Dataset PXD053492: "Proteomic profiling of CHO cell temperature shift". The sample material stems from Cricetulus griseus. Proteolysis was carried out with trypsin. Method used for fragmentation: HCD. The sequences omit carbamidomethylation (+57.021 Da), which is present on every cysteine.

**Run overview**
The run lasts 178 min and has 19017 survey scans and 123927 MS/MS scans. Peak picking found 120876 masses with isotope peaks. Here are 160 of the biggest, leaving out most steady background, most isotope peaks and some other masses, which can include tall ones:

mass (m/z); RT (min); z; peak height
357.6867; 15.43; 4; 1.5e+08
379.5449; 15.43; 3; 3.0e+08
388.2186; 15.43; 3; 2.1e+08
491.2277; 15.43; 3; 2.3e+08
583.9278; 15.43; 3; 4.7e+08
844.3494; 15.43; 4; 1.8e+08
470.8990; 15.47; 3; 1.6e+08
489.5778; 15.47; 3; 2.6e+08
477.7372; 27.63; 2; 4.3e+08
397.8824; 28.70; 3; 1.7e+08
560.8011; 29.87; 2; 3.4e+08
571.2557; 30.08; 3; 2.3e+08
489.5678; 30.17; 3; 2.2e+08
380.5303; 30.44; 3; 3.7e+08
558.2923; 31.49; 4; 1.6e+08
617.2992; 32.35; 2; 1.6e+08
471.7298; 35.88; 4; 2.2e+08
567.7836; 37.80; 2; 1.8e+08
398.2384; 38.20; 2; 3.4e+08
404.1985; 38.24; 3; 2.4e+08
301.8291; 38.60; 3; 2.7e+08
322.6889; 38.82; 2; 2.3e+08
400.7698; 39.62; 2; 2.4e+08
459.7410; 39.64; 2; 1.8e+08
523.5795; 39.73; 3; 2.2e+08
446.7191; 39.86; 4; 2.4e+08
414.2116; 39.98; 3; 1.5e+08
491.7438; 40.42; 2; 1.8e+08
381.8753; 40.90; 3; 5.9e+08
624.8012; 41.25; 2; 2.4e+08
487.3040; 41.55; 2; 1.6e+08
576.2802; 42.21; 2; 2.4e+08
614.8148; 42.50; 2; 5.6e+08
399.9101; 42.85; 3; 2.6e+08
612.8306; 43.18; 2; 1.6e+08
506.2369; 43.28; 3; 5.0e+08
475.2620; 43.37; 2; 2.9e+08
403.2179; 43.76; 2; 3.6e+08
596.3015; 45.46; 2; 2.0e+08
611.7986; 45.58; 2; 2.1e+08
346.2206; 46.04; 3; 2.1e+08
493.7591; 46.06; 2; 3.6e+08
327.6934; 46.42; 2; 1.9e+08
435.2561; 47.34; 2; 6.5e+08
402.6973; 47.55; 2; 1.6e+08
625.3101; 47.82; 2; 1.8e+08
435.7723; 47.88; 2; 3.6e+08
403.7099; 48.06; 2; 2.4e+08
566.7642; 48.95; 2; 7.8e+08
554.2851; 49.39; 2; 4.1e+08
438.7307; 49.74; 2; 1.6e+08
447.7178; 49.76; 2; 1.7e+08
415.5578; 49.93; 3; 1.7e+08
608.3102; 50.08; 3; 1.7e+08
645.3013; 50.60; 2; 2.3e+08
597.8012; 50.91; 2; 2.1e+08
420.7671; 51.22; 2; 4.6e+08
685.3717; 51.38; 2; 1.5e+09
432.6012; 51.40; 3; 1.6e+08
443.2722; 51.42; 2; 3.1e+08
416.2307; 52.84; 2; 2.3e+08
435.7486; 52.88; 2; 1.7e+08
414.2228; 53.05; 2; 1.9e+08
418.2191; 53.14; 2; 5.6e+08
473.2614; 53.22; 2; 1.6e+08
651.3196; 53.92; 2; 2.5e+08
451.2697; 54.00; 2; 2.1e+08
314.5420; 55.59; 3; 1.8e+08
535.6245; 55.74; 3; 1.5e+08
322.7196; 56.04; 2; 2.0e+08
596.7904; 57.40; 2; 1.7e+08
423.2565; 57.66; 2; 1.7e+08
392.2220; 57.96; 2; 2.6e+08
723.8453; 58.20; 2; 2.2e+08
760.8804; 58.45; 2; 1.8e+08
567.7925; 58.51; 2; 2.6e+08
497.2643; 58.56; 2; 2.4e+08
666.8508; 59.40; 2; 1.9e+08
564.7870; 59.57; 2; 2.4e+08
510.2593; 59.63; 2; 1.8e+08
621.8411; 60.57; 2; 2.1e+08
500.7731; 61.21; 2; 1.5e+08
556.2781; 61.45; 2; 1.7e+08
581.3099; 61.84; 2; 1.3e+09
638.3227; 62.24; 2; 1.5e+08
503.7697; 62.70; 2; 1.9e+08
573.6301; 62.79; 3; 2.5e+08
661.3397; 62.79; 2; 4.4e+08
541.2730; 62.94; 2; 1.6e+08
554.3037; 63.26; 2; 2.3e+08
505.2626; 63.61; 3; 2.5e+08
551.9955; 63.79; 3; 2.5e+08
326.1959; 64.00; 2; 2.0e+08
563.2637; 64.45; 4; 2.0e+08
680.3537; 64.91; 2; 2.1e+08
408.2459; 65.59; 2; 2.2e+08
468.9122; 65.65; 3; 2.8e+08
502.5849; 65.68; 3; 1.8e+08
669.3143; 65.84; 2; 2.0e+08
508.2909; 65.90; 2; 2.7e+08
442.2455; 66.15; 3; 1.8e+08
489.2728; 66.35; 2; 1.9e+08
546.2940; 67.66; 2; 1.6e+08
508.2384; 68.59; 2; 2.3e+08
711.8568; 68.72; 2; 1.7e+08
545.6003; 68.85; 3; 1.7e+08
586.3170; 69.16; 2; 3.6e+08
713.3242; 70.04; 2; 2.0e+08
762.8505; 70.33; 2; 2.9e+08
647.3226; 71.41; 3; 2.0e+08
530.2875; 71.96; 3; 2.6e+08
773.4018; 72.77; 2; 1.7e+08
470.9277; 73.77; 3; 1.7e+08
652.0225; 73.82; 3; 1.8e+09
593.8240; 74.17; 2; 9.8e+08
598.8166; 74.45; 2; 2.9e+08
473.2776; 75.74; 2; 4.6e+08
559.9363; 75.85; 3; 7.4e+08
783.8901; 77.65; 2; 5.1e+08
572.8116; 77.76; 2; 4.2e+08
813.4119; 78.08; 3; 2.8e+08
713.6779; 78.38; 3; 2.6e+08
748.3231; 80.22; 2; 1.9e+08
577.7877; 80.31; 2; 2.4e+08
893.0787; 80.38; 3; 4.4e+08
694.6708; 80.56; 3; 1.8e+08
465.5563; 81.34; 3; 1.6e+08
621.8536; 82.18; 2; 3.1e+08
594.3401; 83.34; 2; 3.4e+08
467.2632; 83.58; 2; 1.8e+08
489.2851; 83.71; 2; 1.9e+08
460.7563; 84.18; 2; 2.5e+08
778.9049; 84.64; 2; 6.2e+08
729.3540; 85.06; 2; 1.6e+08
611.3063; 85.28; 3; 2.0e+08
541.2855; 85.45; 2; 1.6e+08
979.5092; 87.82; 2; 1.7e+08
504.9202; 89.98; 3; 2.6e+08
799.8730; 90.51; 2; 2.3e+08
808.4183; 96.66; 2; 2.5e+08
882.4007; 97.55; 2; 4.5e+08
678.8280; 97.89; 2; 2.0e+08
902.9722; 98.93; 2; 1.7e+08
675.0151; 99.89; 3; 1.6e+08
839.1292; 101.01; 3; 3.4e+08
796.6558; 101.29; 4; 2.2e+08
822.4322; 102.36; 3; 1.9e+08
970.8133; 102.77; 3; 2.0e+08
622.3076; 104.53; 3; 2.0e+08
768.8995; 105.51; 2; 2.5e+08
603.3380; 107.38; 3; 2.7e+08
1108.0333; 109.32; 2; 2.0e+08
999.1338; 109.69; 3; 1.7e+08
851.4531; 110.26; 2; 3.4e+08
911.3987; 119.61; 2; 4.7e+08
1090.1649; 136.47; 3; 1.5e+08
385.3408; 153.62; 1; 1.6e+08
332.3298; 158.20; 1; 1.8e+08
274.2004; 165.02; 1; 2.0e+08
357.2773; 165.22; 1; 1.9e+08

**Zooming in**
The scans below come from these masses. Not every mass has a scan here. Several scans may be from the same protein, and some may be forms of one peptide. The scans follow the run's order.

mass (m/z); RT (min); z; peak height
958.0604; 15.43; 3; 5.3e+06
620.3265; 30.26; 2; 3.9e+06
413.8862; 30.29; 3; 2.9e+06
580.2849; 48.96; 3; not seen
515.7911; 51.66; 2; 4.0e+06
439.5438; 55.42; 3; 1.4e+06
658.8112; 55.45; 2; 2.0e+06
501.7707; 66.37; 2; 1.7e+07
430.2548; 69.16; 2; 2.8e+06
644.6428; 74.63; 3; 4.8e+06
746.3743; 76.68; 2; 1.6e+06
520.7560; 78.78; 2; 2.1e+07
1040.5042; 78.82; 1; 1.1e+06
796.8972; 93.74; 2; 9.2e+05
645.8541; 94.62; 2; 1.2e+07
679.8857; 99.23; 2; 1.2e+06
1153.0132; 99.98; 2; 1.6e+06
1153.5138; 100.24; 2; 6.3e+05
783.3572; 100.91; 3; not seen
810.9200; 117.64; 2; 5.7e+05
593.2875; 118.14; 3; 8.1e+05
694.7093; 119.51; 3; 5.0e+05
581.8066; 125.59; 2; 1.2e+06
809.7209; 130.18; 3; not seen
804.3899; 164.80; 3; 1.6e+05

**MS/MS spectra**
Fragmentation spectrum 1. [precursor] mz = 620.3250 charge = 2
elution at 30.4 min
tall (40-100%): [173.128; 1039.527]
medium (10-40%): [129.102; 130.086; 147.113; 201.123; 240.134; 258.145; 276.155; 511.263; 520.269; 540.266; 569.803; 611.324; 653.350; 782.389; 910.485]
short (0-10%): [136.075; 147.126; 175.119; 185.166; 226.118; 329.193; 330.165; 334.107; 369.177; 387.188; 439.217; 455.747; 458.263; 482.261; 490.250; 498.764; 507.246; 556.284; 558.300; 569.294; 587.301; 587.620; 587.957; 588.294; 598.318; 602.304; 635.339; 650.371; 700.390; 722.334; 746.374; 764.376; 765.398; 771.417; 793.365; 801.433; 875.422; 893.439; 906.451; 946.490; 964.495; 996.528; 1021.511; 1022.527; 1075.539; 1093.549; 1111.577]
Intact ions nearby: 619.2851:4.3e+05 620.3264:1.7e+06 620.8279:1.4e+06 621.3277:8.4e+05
Peak identities:
| m/z | ion |
|---|---|
| 147.113 | y1 |
| 276.155 | y2 |
| 439.217 | y3 |
| 540.266 | y4 |
| 653.350 | y5 |
| 782.389 | y6 |
| 910.485 | y7 |
| 455.747 | y7^2 |
| 1039.527 | y8 |
| 520.269 | y8^2 |
| 569.803 | y9^2 |
| 201.123 | b2 |
| 330.165 | b3 |
| 458.263 | b4 |
| 587.301 | b5 |
| 700.390 | b6 |
| 801.433 | b7 |
| 964.495 | b8 |
| 1093.549 | b9 |
| 129.102 | y1-18 |
| 130.086 | y1-17 |
| 258.145 | y2-18 |
| 635.339 | y5-18 |
| 764.376 | y6-18 |
| 1021.511 | y8-18 |
| 511.263 | y8-18^2 |
| 569.294 | b5-18 |
| 946.490 | b8-18 |
| 1075.539 | b9-18 |
| 173.128 | a2 |
| 611.324 | prec-18^2 |
| 369.177 | internal EKE-18 |
| 387.188 | internal EKE |
| 507.246 | internal EITY |
| 136.075 | immonium Y |
Hits: {"TVEKEITYEK": "confident"}
Protein: Serpin B6 (LOC100760352, A0A8C2M7B0)

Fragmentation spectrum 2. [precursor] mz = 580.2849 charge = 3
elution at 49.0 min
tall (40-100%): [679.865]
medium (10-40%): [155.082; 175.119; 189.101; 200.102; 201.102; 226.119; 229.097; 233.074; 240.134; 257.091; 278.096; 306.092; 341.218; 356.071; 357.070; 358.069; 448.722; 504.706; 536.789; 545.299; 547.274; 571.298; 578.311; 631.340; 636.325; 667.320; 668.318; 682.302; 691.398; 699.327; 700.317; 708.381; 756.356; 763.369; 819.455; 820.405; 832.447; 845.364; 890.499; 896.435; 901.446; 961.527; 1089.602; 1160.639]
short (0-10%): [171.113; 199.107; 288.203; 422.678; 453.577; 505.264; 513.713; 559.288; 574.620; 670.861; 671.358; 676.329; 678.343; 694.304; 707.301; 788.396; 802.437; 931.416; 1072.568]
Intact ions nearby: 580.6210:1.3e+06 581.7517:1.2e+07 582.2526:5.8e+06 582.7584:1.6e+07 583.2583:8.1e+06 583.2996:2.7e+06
Peak identities:
| m/z | ion |
|---|---|
| 700.317 | y5 |
| 896.435 | y7 |
| 448.722 | y7^2 |
| 699.327 | y11^2 |
| 763.369 | y12^2 |
| 820.405 | y13^2 |
| 788.396 | y13-64^2 |
| 574.620 | prec-17^3 |
Hits: {"VNKDEEKPVQMM(ox)FK": "possible", "VNKDEEKPVQM(ox)MFK": "unlikely"}
Too few site-determining ions to place the modification firmly.
Protein: Serpin B6 (LOC100760352, A0A8C2M7B0), if the peptide is right

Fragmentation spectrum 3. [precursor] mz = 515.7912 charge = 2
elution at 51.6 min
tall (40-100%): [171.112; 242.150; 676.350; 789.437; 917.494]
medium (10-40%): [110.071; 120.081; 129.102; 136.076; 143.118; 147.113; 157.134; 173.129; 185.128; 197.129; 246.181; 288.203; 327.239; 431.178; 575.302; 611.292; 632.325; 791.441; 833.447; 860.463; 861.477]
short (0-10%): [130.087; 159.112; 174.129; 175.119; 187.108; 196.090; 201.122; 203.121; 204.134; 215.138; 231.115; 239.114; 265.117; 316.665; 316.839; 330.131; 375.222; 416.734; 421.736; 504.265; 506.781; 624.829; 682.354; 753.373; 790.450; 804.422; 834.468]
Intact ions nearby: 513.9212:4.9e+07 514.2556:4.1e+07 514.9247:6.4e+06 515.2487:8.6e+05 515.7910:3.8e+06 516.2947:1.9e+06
Peak identities:
| m/z | ion |
|---|---|
| 147.113 | y1 |
| 246.181 | y2 |
| 375.222 | y3 |
| 504.265 | y4 |
| 575.302 | y5 |
| 676.350 | y6 |
| 789.437 | y7 |
| 860.463 | y8 |
| 917.494 | y9 |
| 171.112 | b2 |
| 242.150 | b3 |
| 129.102 | y1-18 |
| 130.087 | y1-17 |
| 421.736 | y8-18^2 |
| 143.118 | a2 |
| 506.781 | prec-18^2 |
| 157.134 | internal AL-28 |
| 185.128 | internal AL |
| 197.129 | internal LT-18 |
| 215.138 | internal LT |
| 330.131 | internal AEE |
| 431.178 | internal TAEE |
Hits: {"LGALTAEEVK": "confident"}
Protein: KRR1 small subunit processome component (Krr1, A0A8C2QDP6)

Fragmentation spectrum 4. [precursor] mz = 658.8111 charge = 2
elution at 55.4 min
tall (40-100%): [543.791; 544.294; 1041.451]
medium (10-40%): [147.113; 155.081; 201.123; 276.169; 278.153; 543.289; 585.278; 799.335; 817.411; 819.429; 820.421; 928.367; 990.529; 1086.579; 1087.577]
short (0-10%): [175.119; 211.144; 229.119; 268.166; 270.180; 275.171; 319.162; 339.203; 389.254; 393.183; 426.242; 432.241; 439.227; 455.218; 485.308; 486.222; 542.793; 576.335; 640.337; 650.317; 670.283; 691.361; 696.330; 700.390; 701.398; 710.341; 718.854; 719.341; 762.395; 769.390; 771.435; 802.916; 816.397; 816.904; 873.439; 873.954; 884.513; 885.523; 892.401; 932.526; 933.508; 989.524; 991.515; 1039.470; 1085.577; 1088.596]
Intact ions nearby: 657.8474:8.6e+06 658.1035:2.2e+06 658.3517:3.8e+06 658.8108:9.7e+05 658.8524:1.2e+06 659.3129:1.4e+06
Peak identities:
| m/z | ion |
|---|---|
| 147.113 | y1 |
| 278.153 | y2 |
| 393.183 | y3 |
| 670.283 | y5 |
| 799.335 | y6 |
| 928.367 | y7 |
| 1041.451 | y8 |
| 585.278 | y9^2 |
| 276.169 | b2 |
| 389.254 | b3 |
| 1039.470 | b8 |
Hits: {"FKLEENYDMK": "confident"}
Protein: Serpin B6 (LOC100760352, A0A8C2M7B0)
Likely co-fragmented peptide: TTVHQEPDGKPASSPVILASQPIQK/4 at m/z 657.85, with y2 275.171, b4 439.227, y4 485.308, b6 696.330, y7 771.435, y8 884.513

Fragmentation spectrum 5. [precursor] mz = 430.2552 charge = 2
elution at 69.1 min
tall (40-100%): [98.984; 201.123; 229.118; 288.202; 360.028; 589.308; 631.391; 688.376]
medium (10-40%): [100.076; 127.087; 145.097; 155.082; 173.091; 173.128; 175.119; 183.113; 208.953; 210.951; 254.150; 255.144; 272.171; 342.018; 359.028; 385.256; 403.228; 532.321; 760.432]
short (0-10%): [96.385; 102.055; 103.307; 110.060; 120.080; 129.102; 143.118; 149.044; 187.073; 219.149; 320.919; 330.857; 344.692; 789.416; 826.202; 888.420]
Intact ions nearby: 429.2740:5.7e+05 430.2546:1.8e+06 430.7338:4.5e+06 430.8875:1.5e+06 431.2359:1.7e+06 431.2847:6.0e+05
Peak identities:
| m/z | ion |
|---|---|
| 175.119 | y1 |
| 272.171 | y2 |
| 385.256 | y3 |
| 532.321 | y4 |
| 631.391 | y5 |
| 760.432 | y6 |
| 229.118 | b2 |
| 255.144 | y2-17 |
| 201.123 | a2 |
| 102.055 | immonium E |
| 120.080 | immonium F |
Hits: {"VEVFLPR": "confident"}
Protein: Serpin B6 (LOC100760352, A0A8C2M7B0)

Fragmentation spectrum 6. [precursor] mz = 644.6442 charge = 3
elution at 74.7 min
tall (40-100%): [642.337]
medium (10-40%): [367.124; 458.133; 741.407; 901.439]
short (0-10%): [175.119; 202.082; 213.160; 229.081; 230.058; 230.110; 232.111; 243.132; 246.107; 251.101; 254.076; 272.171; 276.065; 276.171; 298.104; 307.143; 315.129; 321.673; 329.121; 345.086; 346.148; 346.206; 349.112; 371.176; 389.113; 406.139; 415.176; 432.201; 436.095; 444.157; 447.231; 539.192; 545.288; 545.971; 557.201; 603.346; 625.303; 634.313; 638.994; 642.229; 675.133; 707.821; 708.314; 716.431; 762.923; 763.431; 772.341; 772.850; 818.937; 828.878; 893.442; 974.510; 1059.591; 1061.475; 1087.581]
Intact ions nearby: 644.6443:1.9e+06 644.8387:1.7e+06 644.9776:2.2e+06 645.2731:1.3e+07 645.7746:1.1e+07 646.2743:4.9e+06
Peak identities:
| m/z | ion |
|---|---|
| 307.143 | y2 |
| 634.313 | y5 |
| 893.442 | y7 |
| 447.231 | y7^2 |
| 707.821 | y11^2 |
| 772.341 | y12^2 |
| 828.878 | y13^2 |
| 276.171 | b2 |
Hits: {"FKLEENYDMKDVLCK": "probable"}
Protein: Serpin B6 (LOC100760352, A0A8C2M7B0)

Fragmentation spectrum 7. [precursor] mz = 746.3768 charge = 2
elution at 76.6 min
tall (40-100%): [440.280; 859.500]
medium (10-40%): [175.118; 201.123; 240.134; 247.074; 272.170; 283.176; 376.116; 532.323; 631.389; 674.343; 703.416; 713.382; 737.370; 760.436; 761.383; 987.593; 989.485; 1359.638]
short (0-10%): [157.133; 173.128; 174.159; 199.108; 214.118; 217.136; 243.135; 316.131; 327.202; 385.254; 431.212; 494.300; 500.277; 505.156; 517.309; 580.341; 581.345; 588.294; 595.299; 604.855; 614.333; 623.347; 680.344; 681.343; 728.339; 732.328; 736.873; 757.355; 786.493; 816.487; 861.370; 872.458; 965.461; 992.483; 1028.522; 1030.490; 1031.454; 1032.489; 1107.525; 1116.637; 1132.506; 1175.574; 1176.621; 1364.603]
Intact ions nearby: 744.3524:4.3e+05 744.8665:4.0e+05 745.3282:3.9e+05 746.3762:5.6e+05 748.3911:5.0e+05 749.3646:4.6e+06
Compared with scan 5, the neutral mass is about 632.24 Da heavier. Recurring here: that scan's y1, y2, y3, y4, y5 and y6. Moved by the same mass: that scan's b2 to 861.370 (b7 here).
Peak identities:
| m/z | ion |
|---|---|
| 175.118 | y1 |
| 272.170 | y2 |
| 385.254 | y3 |
| 532.323 | y4 |
| 631.389 | y5 |
| 760.436 | y6 |
| 859.500 | y7 |
| 987.593 | y8 |
| 494.300 | y8^2 |
| 1116.637 | y9 |
| 623.347 | y10^2 |
| 247.074 | b2 |
| 376.116 | b3 |
| 505.156 | b4 |
| 732.328 | b6 |
| 861.370 | b7 |
| 614.333 | y10-18^2 |
| 737.370 | prec-18^2 |
Hits: {"MDEEKVEVFLPR": "confident"}
Protein: Serpin B6 (LOC100760352, A0A8C2M7B0)

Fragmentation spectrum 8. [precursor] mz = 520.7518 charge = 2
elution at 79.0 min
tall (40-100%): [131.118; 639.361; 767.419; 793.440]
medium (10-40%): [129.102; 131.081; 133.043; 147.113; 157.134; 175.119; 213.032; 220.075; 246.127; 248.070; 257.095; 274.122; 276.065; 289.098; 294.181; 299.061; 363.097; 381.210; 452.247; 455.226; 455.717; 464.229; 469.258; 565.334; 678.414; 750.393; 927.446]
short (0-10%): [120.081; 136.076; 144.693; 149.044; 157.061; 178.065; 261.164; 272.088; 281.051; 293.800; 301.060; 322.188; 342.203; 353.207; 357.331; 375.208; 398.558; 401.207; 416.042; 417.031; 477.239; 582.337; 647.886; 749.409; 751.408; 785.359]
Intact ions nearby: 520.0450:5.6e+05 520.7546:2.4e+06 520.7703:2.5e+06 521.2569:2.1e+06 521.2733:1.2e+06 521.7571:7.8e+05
Peak identities:
| m/z | ion |
|---|---|
| 147.113 | y1 |
| 294.181 | y2 |
| 381.210 | y3 |
| 452.247 | y4 |
| 565.334 | y5 |
| 678.414 | y6 |
| 793.440 | y7 |
| 477.239 | y8^2 |
| 248.070 | b2 |
| 363.097 | b3 |
| 129.102 | y1-18 |
| 220.075 | a2 |
| 342.203 | internal DLL |
| 120.081 | immonium F |
| 133.043 | immonium C(cam) |
Hits: {"SCDLLASFK": "probable"}
Protein: Serpin B6 (LOC100760352, A0A8C2M7B0)
Likely co-fragmented peptide: LCQGLFFR/2 at m/z 520.77, with y1 175.119, b2 274.122, y2 322.188, y4 582.337, y5 639.361, y6 767.419, y7 927.446

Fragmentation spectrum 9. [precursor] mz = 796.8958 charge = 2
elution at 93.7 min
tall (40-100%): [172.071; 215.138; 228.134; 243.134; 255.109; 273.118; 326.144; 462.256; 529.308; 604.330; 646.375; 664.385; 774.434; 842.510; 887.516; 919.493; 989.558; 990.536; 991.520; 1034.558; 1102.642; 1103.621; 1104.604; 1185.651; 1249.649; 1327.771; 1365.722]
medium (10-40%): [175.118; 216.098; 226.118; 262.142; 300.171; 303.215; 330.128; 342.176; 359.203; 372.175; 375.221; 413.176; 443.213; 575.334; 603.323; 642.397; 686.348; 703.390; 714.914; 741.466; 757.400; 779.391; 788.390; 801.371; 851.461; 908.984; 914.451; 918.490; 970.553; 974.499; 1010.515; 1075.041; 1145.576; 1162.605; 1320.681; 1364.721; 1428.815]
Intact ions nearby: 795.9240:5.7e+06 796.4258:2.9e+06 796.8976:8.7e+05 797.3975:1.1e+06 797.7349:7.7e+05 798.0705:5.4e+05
Peak identities:
| m/z | ion |
|---|---|
| 262.142 | y2 |
| 375.221 | y3 |
| 462.256 | y4 |
| 575.334 | y5 |
| 646.375 | y6 |
| 774.434 | y7 |
| 887.516 | y8 |
| 1034.558 | y9 |
| 1162.605 | y10 |
| 1249.649 | y11 |
| 1320.681 | y12 |
| 172.071 | b2 |
| 273.118 | b3 |
| 757.400 | y7-17 |
| 970.553 | y9-64 |
| 1145.576 | y10-17 |
| 1185.651 | y11-64 |
| 255.109 | b3-18 |
| 326.144 | b4-18 |
| 413.176 | b5-18 |
| 788.390 | prec-17^2 |
Hits: {"GNTASQM(ox)IQALSLDK": "confident"}
Protein: Serpin B6 (LOC100760352, A0A8C2M7B0)
Likely co-fragmented peptide: IEEAMDGSETPQLFTVLPEKR/3 at m/z 797.40, with y1 175.118, b2 243.134, y2 303.215, b3 372.175, b4 443.213, y4 529.308, y7 842.510, y11 1327.771, y12 1428.815

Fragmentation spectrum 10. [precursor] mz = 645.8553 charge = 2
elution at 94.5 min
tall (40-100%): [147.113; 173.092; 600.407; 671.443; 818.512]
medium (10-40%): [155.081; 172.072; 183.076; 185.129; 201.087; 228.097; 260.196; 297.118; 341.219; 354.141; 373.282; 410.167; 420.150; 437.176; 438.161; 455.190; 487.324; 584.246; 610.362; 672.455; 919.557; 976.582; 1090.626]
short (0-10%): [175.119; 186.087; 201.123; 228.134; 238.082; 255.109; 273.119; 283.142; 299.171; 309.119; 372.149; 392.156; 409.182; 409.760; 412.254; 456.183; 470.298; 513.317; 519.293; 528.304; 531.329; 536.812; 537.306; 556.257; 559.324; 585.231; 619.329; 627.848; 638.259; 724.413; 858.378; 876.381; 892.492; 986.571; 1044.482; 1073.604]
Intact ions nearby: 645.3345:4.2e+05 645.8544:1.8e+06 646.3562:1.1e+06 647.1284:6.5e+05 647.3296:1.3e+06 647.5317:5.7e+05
Peak identities:
| m/z | ion |
|---|---|
| 147.113 | y1 |
| 260.196 | y2 |
| 373.282 | y3 |
| 487.324 | y4 |
| 600.407 | y5 |
| 671.443 | y6 |
| 818.512 | y7 |
| 409.760 | y7^2 |
| 919.557 | y8 |
| 976.582 | y9 |
| 1090.626 | y10 |
| 201.087 | b2 |
| 372.149 | b4 |
| 470.298 | y4-17 |
| 1073.604 | y10-17 |
| 536.812 | y10-18^2 |
| 537.306 | y10-17^2 |
| 183.076 | b2-18 |
| 297.118 | b3-18 |
| 354.141 | b4-18 |
| 455.190 | b5-18 |
| 173.092 | a2 |
| 172.072 | internal NG |
| 185.129 | internal AL |
| 186.087 | internal AN |
| 228.134 | internal LN |
| 255.109 | internal NGT-18 |
| 273.119 | internal NGT |
| 299.171 | internal ALN |
| 341.219 | internal LNL |
| 412.254 | internal ALNL |
Hits: {"EANGTFALNLLK": "confident"}
Protein: Serpin B6 (LOC100760352, A0A8C2M7B0)

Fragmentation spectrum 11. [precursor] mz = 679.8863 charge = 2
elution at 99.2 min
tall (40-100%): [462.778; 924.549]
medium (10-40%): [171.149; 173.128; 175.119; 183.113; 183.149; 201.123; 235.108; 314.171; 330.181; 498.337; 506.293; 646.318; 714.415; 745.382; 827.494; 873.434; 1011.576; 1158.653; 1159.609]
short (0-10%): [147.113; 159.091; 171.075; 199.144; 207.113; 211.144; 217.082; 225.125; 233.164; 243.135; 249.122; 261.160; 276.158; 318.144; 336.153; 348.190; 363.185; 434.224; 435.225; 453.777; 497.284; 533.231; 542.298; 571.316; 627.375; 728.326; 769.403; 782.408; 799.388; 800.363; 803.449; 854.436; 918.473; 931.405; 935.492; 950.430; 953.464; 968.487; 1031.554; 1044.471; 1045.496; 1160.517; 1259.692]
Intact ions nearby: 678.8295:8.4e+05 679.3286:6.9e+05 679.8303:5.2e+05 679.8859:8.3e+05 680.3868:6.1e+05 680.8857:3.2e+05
Peak identities:
| m/z | ion |
|---|---|
| 175.119 | y1 |
| 498.337 | y4 |
| 627.375 | y5 |
| 714.415 | y6 |
| 827.494 | y7 |
| 924.549 | y8 |
| 462.778 | y8^2 |
| 1011.576 | y9 |
| 506.293 | y9^2 |
| 1158.653 | y10 |
| 1259.692 | y11 |
| 201.123 | b2 |
| 348.190 | b3 |
| 435.225 | b4 |
| 453.777 | y8-18^2 |
| 497.284 | y9-18^2 |
| 571.316 | y10-17^2 |
| 183.113 | b2-18 |
| 330.181 | b3-18 |
| 173.128 | a2 |
| 183.149 | internal PL-28 |
| 207.113 | internal FS-28 |
| 211.144 | internal PL |
| 217.082 | internal SE |
| 235.108 | internal FS |
| 249.122 | internal TF |
| 318.144 | internal TFS-18 |
| 336.153 | internal TFS |
Hits: {"VTFSPLSEPLLR": "confident"}
Protein: N-acetylserotonin O-methyltransferase-like protein (A0A8C2LRH6)
Likely co-fragmented peptide: VVDLMAYMASKE/2 at m/z 678.83, with b2 199.144, b3 314.171, y3 363.185, y4 434.224, y6 728.326

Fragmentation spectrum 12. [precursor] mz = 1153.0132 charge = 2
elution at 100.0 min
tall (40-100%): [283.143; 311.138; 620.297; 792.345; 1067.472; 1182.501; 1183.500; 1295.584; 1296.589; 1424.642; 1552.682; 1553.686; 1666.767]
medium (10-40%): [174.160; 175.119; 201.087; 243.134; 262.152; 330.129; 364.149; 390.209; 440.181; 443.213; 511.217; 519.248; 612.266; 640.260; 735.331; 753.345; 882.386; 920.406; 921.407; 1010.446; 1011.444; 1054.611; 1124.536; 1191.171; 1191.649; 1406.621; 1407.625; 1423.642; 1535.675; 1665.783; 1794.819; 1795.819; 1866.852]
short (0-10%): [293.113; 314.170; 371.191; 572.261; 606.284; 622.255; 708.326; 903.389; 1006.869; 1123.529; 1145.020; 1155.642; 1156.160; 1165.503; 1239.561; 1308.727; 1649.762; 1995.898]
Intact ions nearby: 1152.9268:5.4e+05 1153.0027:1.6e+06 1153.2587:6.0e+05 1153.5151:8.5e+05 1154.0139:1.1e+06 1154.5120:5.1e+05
Peak identities:
| m/z | ion |
|---|---|
| 175.119 | y1 |
| 262.152 | y2 |
| 390.209 | y3 |
| 519.248 | y4 |
| 620.297 | y5 |
| 735.331 | y6 |
| 792.345 | y7 |
| 920.406 | y8 |
| 1067.472 | y9 |
| 1182.501 | y10 |
| 1295.584 | y11 |
| 1423.642 | y12 |
| 1552.682 | y13 |
| 1665.783 | y14 |
| 1794.819 | y15 |
| 311.138 | b2 |
| 440.181 | b3 |
| 511.217 | b4 |
| 640.260 | b5 |
| 753.345 | b6 |
| 882.386 | b7 |
| 1010.446 | b8 |
| 1123.529 | b9 |
| 1406.621 | y12-17 |
| 622.255 | b5-18 |
| 1553.686 | b13-17 |
| 283.143 | a2 |
| 612.266 | a5 |
| 201.087 | internal EA |
| 243.134 | internal EL |
| 293.113 | internal YE |
| 314.170 | internal AEL |
| 330.129 | internal EAE |
| 364.149 | internal YEA |
| 371.191 | internal LEQ |
| 443.213 | internal EAEL |
| 921.407 | y8 13C |
| 1011.444 | b8 13C |
| 1124.536 | b9 13C |
| 1183.500 | y10 13C |
| 1296.589 | y11 13C |
| 1407.625 | y12-17 13C |
Hits: {"FYEAELEQLDFQGDTEQSR": "confident"}
Protein: Serpin B6 (LOC100760352, A0A8C2M7B0)

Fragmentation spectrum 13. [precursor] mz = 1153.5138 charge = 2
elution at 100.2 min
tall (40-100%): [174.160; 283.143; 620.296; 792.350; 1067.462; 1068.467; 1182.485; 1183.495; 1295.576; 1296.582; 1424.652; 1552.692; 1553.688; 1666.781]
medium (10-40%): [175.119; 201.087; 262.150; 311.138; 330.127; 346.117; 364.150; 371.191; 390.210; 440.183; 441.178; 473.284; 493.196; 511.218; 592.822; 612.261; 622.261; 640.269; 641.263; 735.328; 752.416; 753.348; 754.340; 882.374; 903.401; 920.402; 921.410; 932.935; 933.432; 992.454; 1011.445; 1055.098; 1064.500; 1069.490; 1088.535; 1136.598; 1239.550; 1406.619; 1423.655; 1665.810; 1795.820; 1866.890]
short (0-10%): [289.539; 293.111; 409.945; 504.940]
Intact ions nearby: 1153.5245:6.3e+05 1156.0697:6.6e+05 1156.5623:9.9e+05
Peak identities:
| m/z | ion |
|---|---|
| 175.119 | y1 |
| 262.150 | y2 |
| 390.210 | y3 |
| 620.296 | y5 |
| 735.328 | y6 |
| 792.350 | y7 |
| 920.402 | y8 |
| 1067.462 | y9 |
| 1182.485 | y10 |
| 1295.576 | y11 |
| 1423.655 | y12 |
| 1552.692 | y13 |
| 933.432 | y16^2 |
| 311.138 | b2 |
| 440.183 | b3 |
| 511.218 | b4 |
| 640.269 | b5 |
| 753.348 | b6 |
| 882.374 | b7 |
| 1406.619 | y12-17 |
| 622.261 | b5-18 |
| 992.454 | b8-18 |
| 1553.688 | b13-17 |
| 283.143 | a2 |
| 612.261 | a5 |
| 201.087 | internal EA |
| 293.111 | internal YE |
| 330.127 | internal EAE |
| 364.150 | internal YEA |
| 371.191 | internal LEQ |
| 921.410 | y8 13C |
| 1068.467 | y9 13C |
| 1183.495 | y10 13C |
| 1296.582 | y11 13C |
| 1424.652 | y12 13C |
Hits: {"FYEAELEQLDFQGDTEQSR isolated at M+1": "probable"}
Protein: Serpin B6 (LOC100760352, A0A8C2M7B0)

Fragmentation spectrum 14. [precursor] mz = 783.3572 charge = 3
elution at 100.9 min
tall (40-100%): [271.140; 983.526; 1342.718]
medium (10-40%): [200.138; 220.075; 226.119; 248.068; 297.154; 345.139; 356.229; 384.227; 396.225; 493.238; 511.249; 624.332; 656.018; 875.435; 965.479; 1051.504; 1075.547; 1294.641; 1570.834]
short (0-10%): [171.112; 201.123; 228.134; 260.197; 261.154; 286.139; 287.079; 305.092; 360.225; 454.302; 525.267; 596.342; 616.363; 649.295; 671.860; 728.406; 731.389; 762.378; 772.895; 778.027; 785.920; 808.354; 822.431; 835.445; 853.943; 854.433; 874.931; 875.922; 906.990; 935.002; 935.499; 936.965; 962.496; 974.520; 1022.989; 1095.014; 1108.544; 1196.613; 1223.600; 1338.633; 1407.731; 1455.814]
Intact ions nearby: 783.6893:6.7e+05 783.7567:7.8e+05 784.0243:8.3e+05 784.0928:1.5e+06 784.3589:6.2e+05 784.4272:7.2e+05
Peak identities:
| m/z | ion |
|---|---|
| 261.154 | y2 |
| 360.225 | y3 |
| 649.295 | y5 |
| 762.378 | y6 |
| 962.496 | y8 |
| 1294.641 | y11 |
| 1407.731 | y12 |
| 772.895 | y13^2 |
| 822.431 | y14^2 |
| 936.965 | y17^2 |
| 965.479 | y18^2 |
| 248.068 | b2 |
| 305.092 | b3 |
| 287.079 | b3-18 |
| 220.075 | a2 |
Hits: {"CSGNGGGDVHLGFQSLLCEVNK": "confident"}
Protein: Serpin B6 (LOC100760352, A0A8C2M7B0)

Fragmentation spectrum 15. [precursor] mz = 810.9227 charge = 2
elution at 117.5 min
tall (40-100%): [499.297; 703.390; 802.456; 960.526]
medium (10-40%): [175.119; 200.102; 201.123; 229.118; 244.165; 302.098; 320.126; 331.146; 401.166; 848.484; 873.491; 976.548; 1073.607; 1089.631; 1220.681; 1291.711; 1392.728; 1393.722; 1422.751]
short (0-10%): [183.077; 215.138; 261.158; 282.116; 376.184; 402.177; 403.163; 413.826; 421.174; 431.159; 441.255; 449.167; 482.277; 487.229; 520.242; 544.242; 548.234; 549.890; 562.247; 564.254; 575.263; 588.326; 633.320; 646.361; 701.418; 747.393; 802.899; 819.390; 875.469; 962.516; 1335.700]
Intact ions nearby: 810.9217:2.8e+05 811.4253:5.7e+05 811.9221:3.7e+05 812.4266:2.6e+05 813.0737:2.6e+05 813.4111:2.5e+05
Peak identities:
| m/z | ion |
|---|---|
| 175.119 | y1 |
| 499.297 | y4 |
| 646.361 | y5 |
| 703.390 | y6 |
| 802.456 | y7 |
| 873.491 | y8 |
| 960.526 | y9 |
| 1073.607 | y10 |
| 1220.681 | y11 |
| 1335.700 | y12 |
| 1392.728 | y13 |
| 229.118 | b2 |
| 401.166 | b4 |
| 548.234 | b5 |
| 819.390 | b8 |
| 482.277 | y4-17 |
| 201.123 | a2 |
| 520.242 | a5 |
| 261.158 | internal FL |
| 302.098 | internal EGD |
| 320.126 | internal GDF |
| 376.184 | internal DFL |
| 449.167 | internal EGDF |
| 1393.722 | y13 13C |
Hits: {"VEGDFLSAVGFPLNR": "confident"}
Protein: N-acetylserotonin O-methyltransferase-like protein (A0A8C2LRH6)

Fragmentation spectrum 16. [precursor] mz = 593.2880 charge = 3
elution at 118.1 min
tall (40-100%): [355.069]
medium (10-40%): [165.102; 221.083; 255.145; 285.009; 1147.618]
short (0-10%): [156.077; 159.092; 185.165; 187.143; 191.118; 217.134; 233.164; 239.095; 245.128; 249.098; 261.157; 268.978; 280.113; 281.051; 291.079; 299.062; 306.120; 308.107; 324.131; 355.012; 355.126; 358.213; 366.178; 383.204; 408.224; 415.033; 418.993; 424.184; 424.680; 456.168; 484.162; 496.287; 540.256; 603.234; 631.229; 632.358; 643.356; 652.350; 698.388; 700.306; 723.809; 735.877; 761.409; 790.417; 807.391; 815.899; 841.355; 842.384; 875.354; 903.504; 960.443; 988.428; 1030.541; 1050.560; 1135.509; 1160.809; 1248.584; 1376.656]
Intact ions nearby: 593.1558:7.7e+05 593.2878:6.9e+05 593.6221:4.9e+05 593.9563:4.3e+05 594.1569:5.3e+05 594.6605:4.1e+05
Peak identities:
| m/z | ion |
|---|---|
| 255.145 | y2 |
| 383.204 | y3 |
| 496.287 | y4 |
| 643.356 | y5 |
| 790.417 | y6 |
| 903.504 | y7 |
| 1050.560 | y8 |
| 1147.618 | y9 |
| 735.877 | y12^2 |
| 815.899 | y13^2 |
| 308.107 | b2 |
| 631.229 | b5 |
| 875.354 | b7 |
| 988.428 | b8 |
| 1135.509 | b9 |
| 366.178 | y3-17 |
| 807.391 | y13-17^2 |
| 280.113 | a2 |
| 603.234 | a5 |
| 960.443 | a8 |
| 324.131 | internal ADH |
| 358.213 | internal PFL |
| 408.224 | internal FLF |
| 484.162 | internal CADH |
| 652.350 | internal PFLFF |
Hits: {"FCADHPFLFFIQHV": "confident"}
Protein: Serpin B6 (LOC100760352, A0A8C2M7B0)

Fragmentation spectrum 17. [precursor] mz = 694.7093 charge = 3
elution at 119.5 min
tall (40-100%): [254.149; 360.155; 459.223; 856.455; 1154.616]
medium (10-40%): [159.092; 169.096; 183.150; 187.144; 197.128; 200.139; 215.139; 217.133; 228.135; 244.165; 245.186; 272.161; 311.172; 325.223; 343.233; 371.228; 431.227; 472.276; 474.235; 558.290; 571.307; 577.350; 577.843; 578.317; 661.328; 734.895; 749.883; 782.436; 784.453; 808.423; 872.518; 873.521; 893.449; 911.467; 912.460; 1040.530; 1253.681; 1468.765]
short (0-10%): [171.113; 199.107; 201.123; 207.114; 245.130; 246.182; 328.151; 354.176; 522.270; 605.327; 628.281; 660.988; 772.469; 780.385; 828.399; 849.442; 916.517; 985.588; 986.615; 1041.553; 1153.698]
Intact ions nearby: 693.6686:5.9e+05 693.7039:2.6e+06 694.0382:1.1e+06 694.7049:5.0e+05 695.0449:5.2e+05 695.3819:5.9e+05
Peak identities:
| m/z | ion |
|---|---|
| 244.165 | y2 |
| 1154.616 | y10 |
| 1253.681 | y11 |
| 856.455 | y15^2 |
| 215.139 | b2 |
| 272.161 | b3 |
| 371.228 | b4 |
| 1040.530 | y9-17 |
| 197.128 | b2-18 |
| 254.149 | b3-18 |
| 187.144 | a2 |
| 343.233 | a4 |
| 360.155 | internal PFD |
| 459.223 | internal VPFD |
| 558.290 | internal PFDVV |
Hits: {"LTGVPFDVVPSHFLESLPK": "probable"}
Protein: N-acetylserotonin O-methyltransferase-like protein (A0A8C2LRH6)

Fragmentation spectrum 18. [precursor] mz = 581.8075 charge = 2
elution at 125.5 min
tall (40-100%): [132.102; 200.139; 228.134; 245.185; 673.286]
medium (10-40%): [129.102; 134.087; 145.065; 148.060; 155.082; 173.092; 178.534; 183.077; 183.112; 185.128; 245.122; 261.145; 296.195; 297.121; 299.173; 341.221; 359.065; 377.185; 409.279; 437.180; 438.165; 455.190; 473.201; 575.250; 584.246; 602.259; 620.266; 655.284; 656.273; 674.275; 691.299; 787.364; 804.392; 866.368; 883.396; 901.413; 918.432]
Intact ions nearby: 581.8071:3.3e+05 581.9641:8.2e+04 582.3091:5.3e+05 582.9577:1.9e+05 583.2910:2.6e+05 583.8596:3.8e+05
Peak identities:
| m/z | ion |
|---|---|
| 132.102 | y1 |
| 245.185 | y2 |
| 473.201 | b5 |
| 620.266 | b6 |
| 691.299 | b7 |
| 804.392 | b8 |
| 918.432 | b9 |
| 341.221 | y3-18 |
| 183.077 | b2-18 |
| 297.121 | b3-18 |
| 455.190 | b5-18 |
| 602.259 | b6-18 |
| 673.286 | b7-18 |
| 674.275 | b7-17 |
| 787.364 | b8-17 |
| 901.413 | b9-17 |
| 173.092 | a2 |
| 185.128 | internal AL |
| 200.139 | internal LN-28 |
| 228.134 | internal LN |
| 299.173 | internal ALN |
Hits: {"EANGTFALNLL": "confident"}
Protein: Serpin B6 (LOC100760352, A0A8C2M7B0)

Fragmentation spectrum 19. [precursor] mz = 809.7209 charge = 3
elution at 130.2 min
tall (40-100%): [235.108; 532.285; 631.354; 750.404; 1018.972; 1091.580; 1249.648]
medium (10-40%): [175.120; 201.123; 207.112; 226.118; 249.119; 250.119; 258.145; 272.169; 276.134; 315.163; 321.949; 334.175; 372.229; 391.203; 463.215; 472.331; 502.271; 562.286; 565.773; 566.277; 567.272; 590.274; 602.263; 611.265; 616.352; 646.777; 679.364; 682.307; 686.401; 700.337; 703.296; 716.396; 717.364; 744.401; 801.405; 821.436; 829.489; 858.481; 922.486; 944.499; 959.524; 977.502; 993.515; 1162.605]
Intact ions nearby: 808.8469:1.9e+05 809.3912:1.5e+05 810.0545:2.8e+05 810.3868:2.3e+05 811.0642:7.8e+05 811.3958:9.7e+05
Peak identities:
| m/z | ion |
|---|---|
| 175.120 | y1 |
| 566.277 | y4 |
| 679.364 | y5 |
| 750.404 | y6 |
| 821.436 | y7 |
| 922.486 | y8 |
| 993.515 | y9 |
| 235.108 | b2 |
| 334.175 | b3 |
| 463.215 | b4 |
| 562.286 | b5 |
| 686.401 | y6-64 |
| 858.481 | y8-64 |
| 207.112 | a2 |
Hits: {"SFVEVNEEGTEAAAATAAIIM(ox)MR": "possible", "SFVEVNEEGTEAAAATAAIIMM(ox)R": "possible"}
Too few site-determining ions to place the modification firmly.
Protein: Serpin B6 (LOC100760352, A0A8C2M7B0)
Likely co-fragmented peptide: LSGLSAFDIAEELVR/2 at m/z 810.43, with b2 201.123, b3 258.145, y6 716.396, y8 944.499, y10 1162.605, y11 1249.648

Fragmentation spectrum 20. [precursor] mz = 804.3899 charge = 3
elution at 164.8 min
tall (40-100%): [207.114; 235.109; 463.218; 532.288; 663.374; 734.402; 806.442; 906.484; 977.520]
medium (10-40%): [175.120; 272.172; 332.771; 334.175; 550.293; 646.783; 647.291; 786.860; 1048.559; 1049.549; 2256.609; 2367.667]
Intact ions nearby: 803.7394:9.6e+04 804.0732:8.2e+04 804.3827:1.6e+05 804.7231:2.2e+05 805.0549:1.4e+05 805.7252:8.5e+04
Peak identities:
| m/z | ion |
|---|---|
| 175.120 | y1 |
| 550.293 | y4 |
| 663.374 | y5 |
| 734.402 | y6 |
| 906.484 | y8 |
| 977.520 | y9 |
| 1048.559 | y10 |
| 235.109 | b2 |
| 334.175 | b3 |
| 463.218 | b4 |
| 207.114 | a2 |
Hits: {"SFVEVNEEGTEAAAATAAIIMMR": "probable"}
Protein: Serpin B6 (LOC100760352, A0A8C2M7B0)

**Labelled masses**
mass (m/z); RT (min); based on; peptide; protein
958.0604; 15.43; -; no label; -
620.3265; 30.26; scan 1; TVEKEITYEK; Serpin B6 (A0A8C2M7B0)
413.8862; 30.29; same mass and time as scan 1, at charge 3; TVEKEITYEK; Serpin B6 (A0A8C2M7B0)
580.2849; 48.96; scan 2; VNKDEEKPVQMM(ox)FK (uncertain); Serpin B6 (A0A8C2M7B0), if the peptide is right
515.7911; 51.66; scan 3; LGALTAEEVK; Krr1
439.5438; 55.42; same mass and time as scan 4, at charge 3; FKLEENYDMK; Serpin B6 (A0A8C2M7B0)
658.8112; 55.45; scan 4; FKLEENYDMK; Serpin B6 (A0A8C2M7B0)
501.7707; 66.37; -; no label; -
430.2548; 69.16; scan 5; VEVFLPR; Serpin B6 (A0A8C2M7B0)
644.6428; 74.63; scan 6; FKLEENYDMKDVLCK; Serpin B6 (A0A8C2M7B0)
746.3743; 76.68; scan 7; MDEEKVEVFLPR; Serpin B6 (A0A8C2M7B0)
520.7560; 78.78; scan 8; SCDLLASFK; Serpin B6 (A0A8C2M7B0)
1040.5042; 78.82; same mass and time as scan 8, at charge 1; SCDLLASFK; Serpin B6 (A0A8C2M7B0)
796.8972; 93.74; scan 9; GNTASQM(ox)IQALSLDK; Serpin B6 (A0A8C2M7B0)
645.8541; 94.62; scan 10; EANGTFALNLLK; Serpin B6 (A0A8C2M7B0)
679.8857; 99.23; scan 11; VTFSPLSEPLLR; N-acetylserotonin O-methyltransferase-like protein (A0A8C2LRH6)
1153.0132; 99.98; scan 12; FYEAELEQLDFQGDTEQSR; Serpin B6 (A0A8C2M7B0)
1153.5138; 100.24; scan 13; FYEAELEQLDFQGDTEQSR isolated at M+1; Serpin B6 (A0A8C2M7B0)
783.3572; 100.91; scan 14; CSGNGGGDVHLGFQSLLCEVNK; Serpin B6 (A0A8C2M7B0)
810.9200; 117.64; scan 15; VEGDFLSAVGFPLNR; N-acetylserotonin O-methyltransferase-like protein (A0A8C2LRH6)
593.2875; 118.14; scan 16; FCADHPFLFFIQHV; Serpin B6 (A0A8C2M7B0)
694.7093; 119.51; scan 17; LTGVPFDVVPSHFLESLPK; N-acetylserotonin O-methyltransferase-like protein (A0A8C2LRH6)
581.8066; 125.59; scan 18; EANGTFALNLL; Serpin B6 (A0A8C2M7B0)
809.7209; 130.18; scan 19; SFVEVNEEGTEAAAATAAIIM(ox)MR (site uncertain); Serpin B6 (A0A8C2M7B0)
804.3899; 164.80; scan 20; SFVEVNEEGTEAAAATAAIIMMR; Serpin B6 (A0A8C2M7B0)

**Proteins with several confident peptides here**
- Scans 1, 4, 5, 6, 7, 8, 9, 10, 12, 13, 14, 16, 18, 19 and 20: 13 peptides of Serpin B6 (LOC100760352, A0A8C2M7B0). These scans cover residues 27-38, 68-104, 122-130, 136-154, 266-275, 285-311, 342-364 and 372-385 of its 399 residues. Scan 2 may belong here too.
- Scans 11, 15 and 17: 3 peptides of N-acetylserotonin O-methyltransferase-like protein (A0A8C2LRH6). These scans cover residues 30-48, 153-164 and 192-206 of its 228 residues.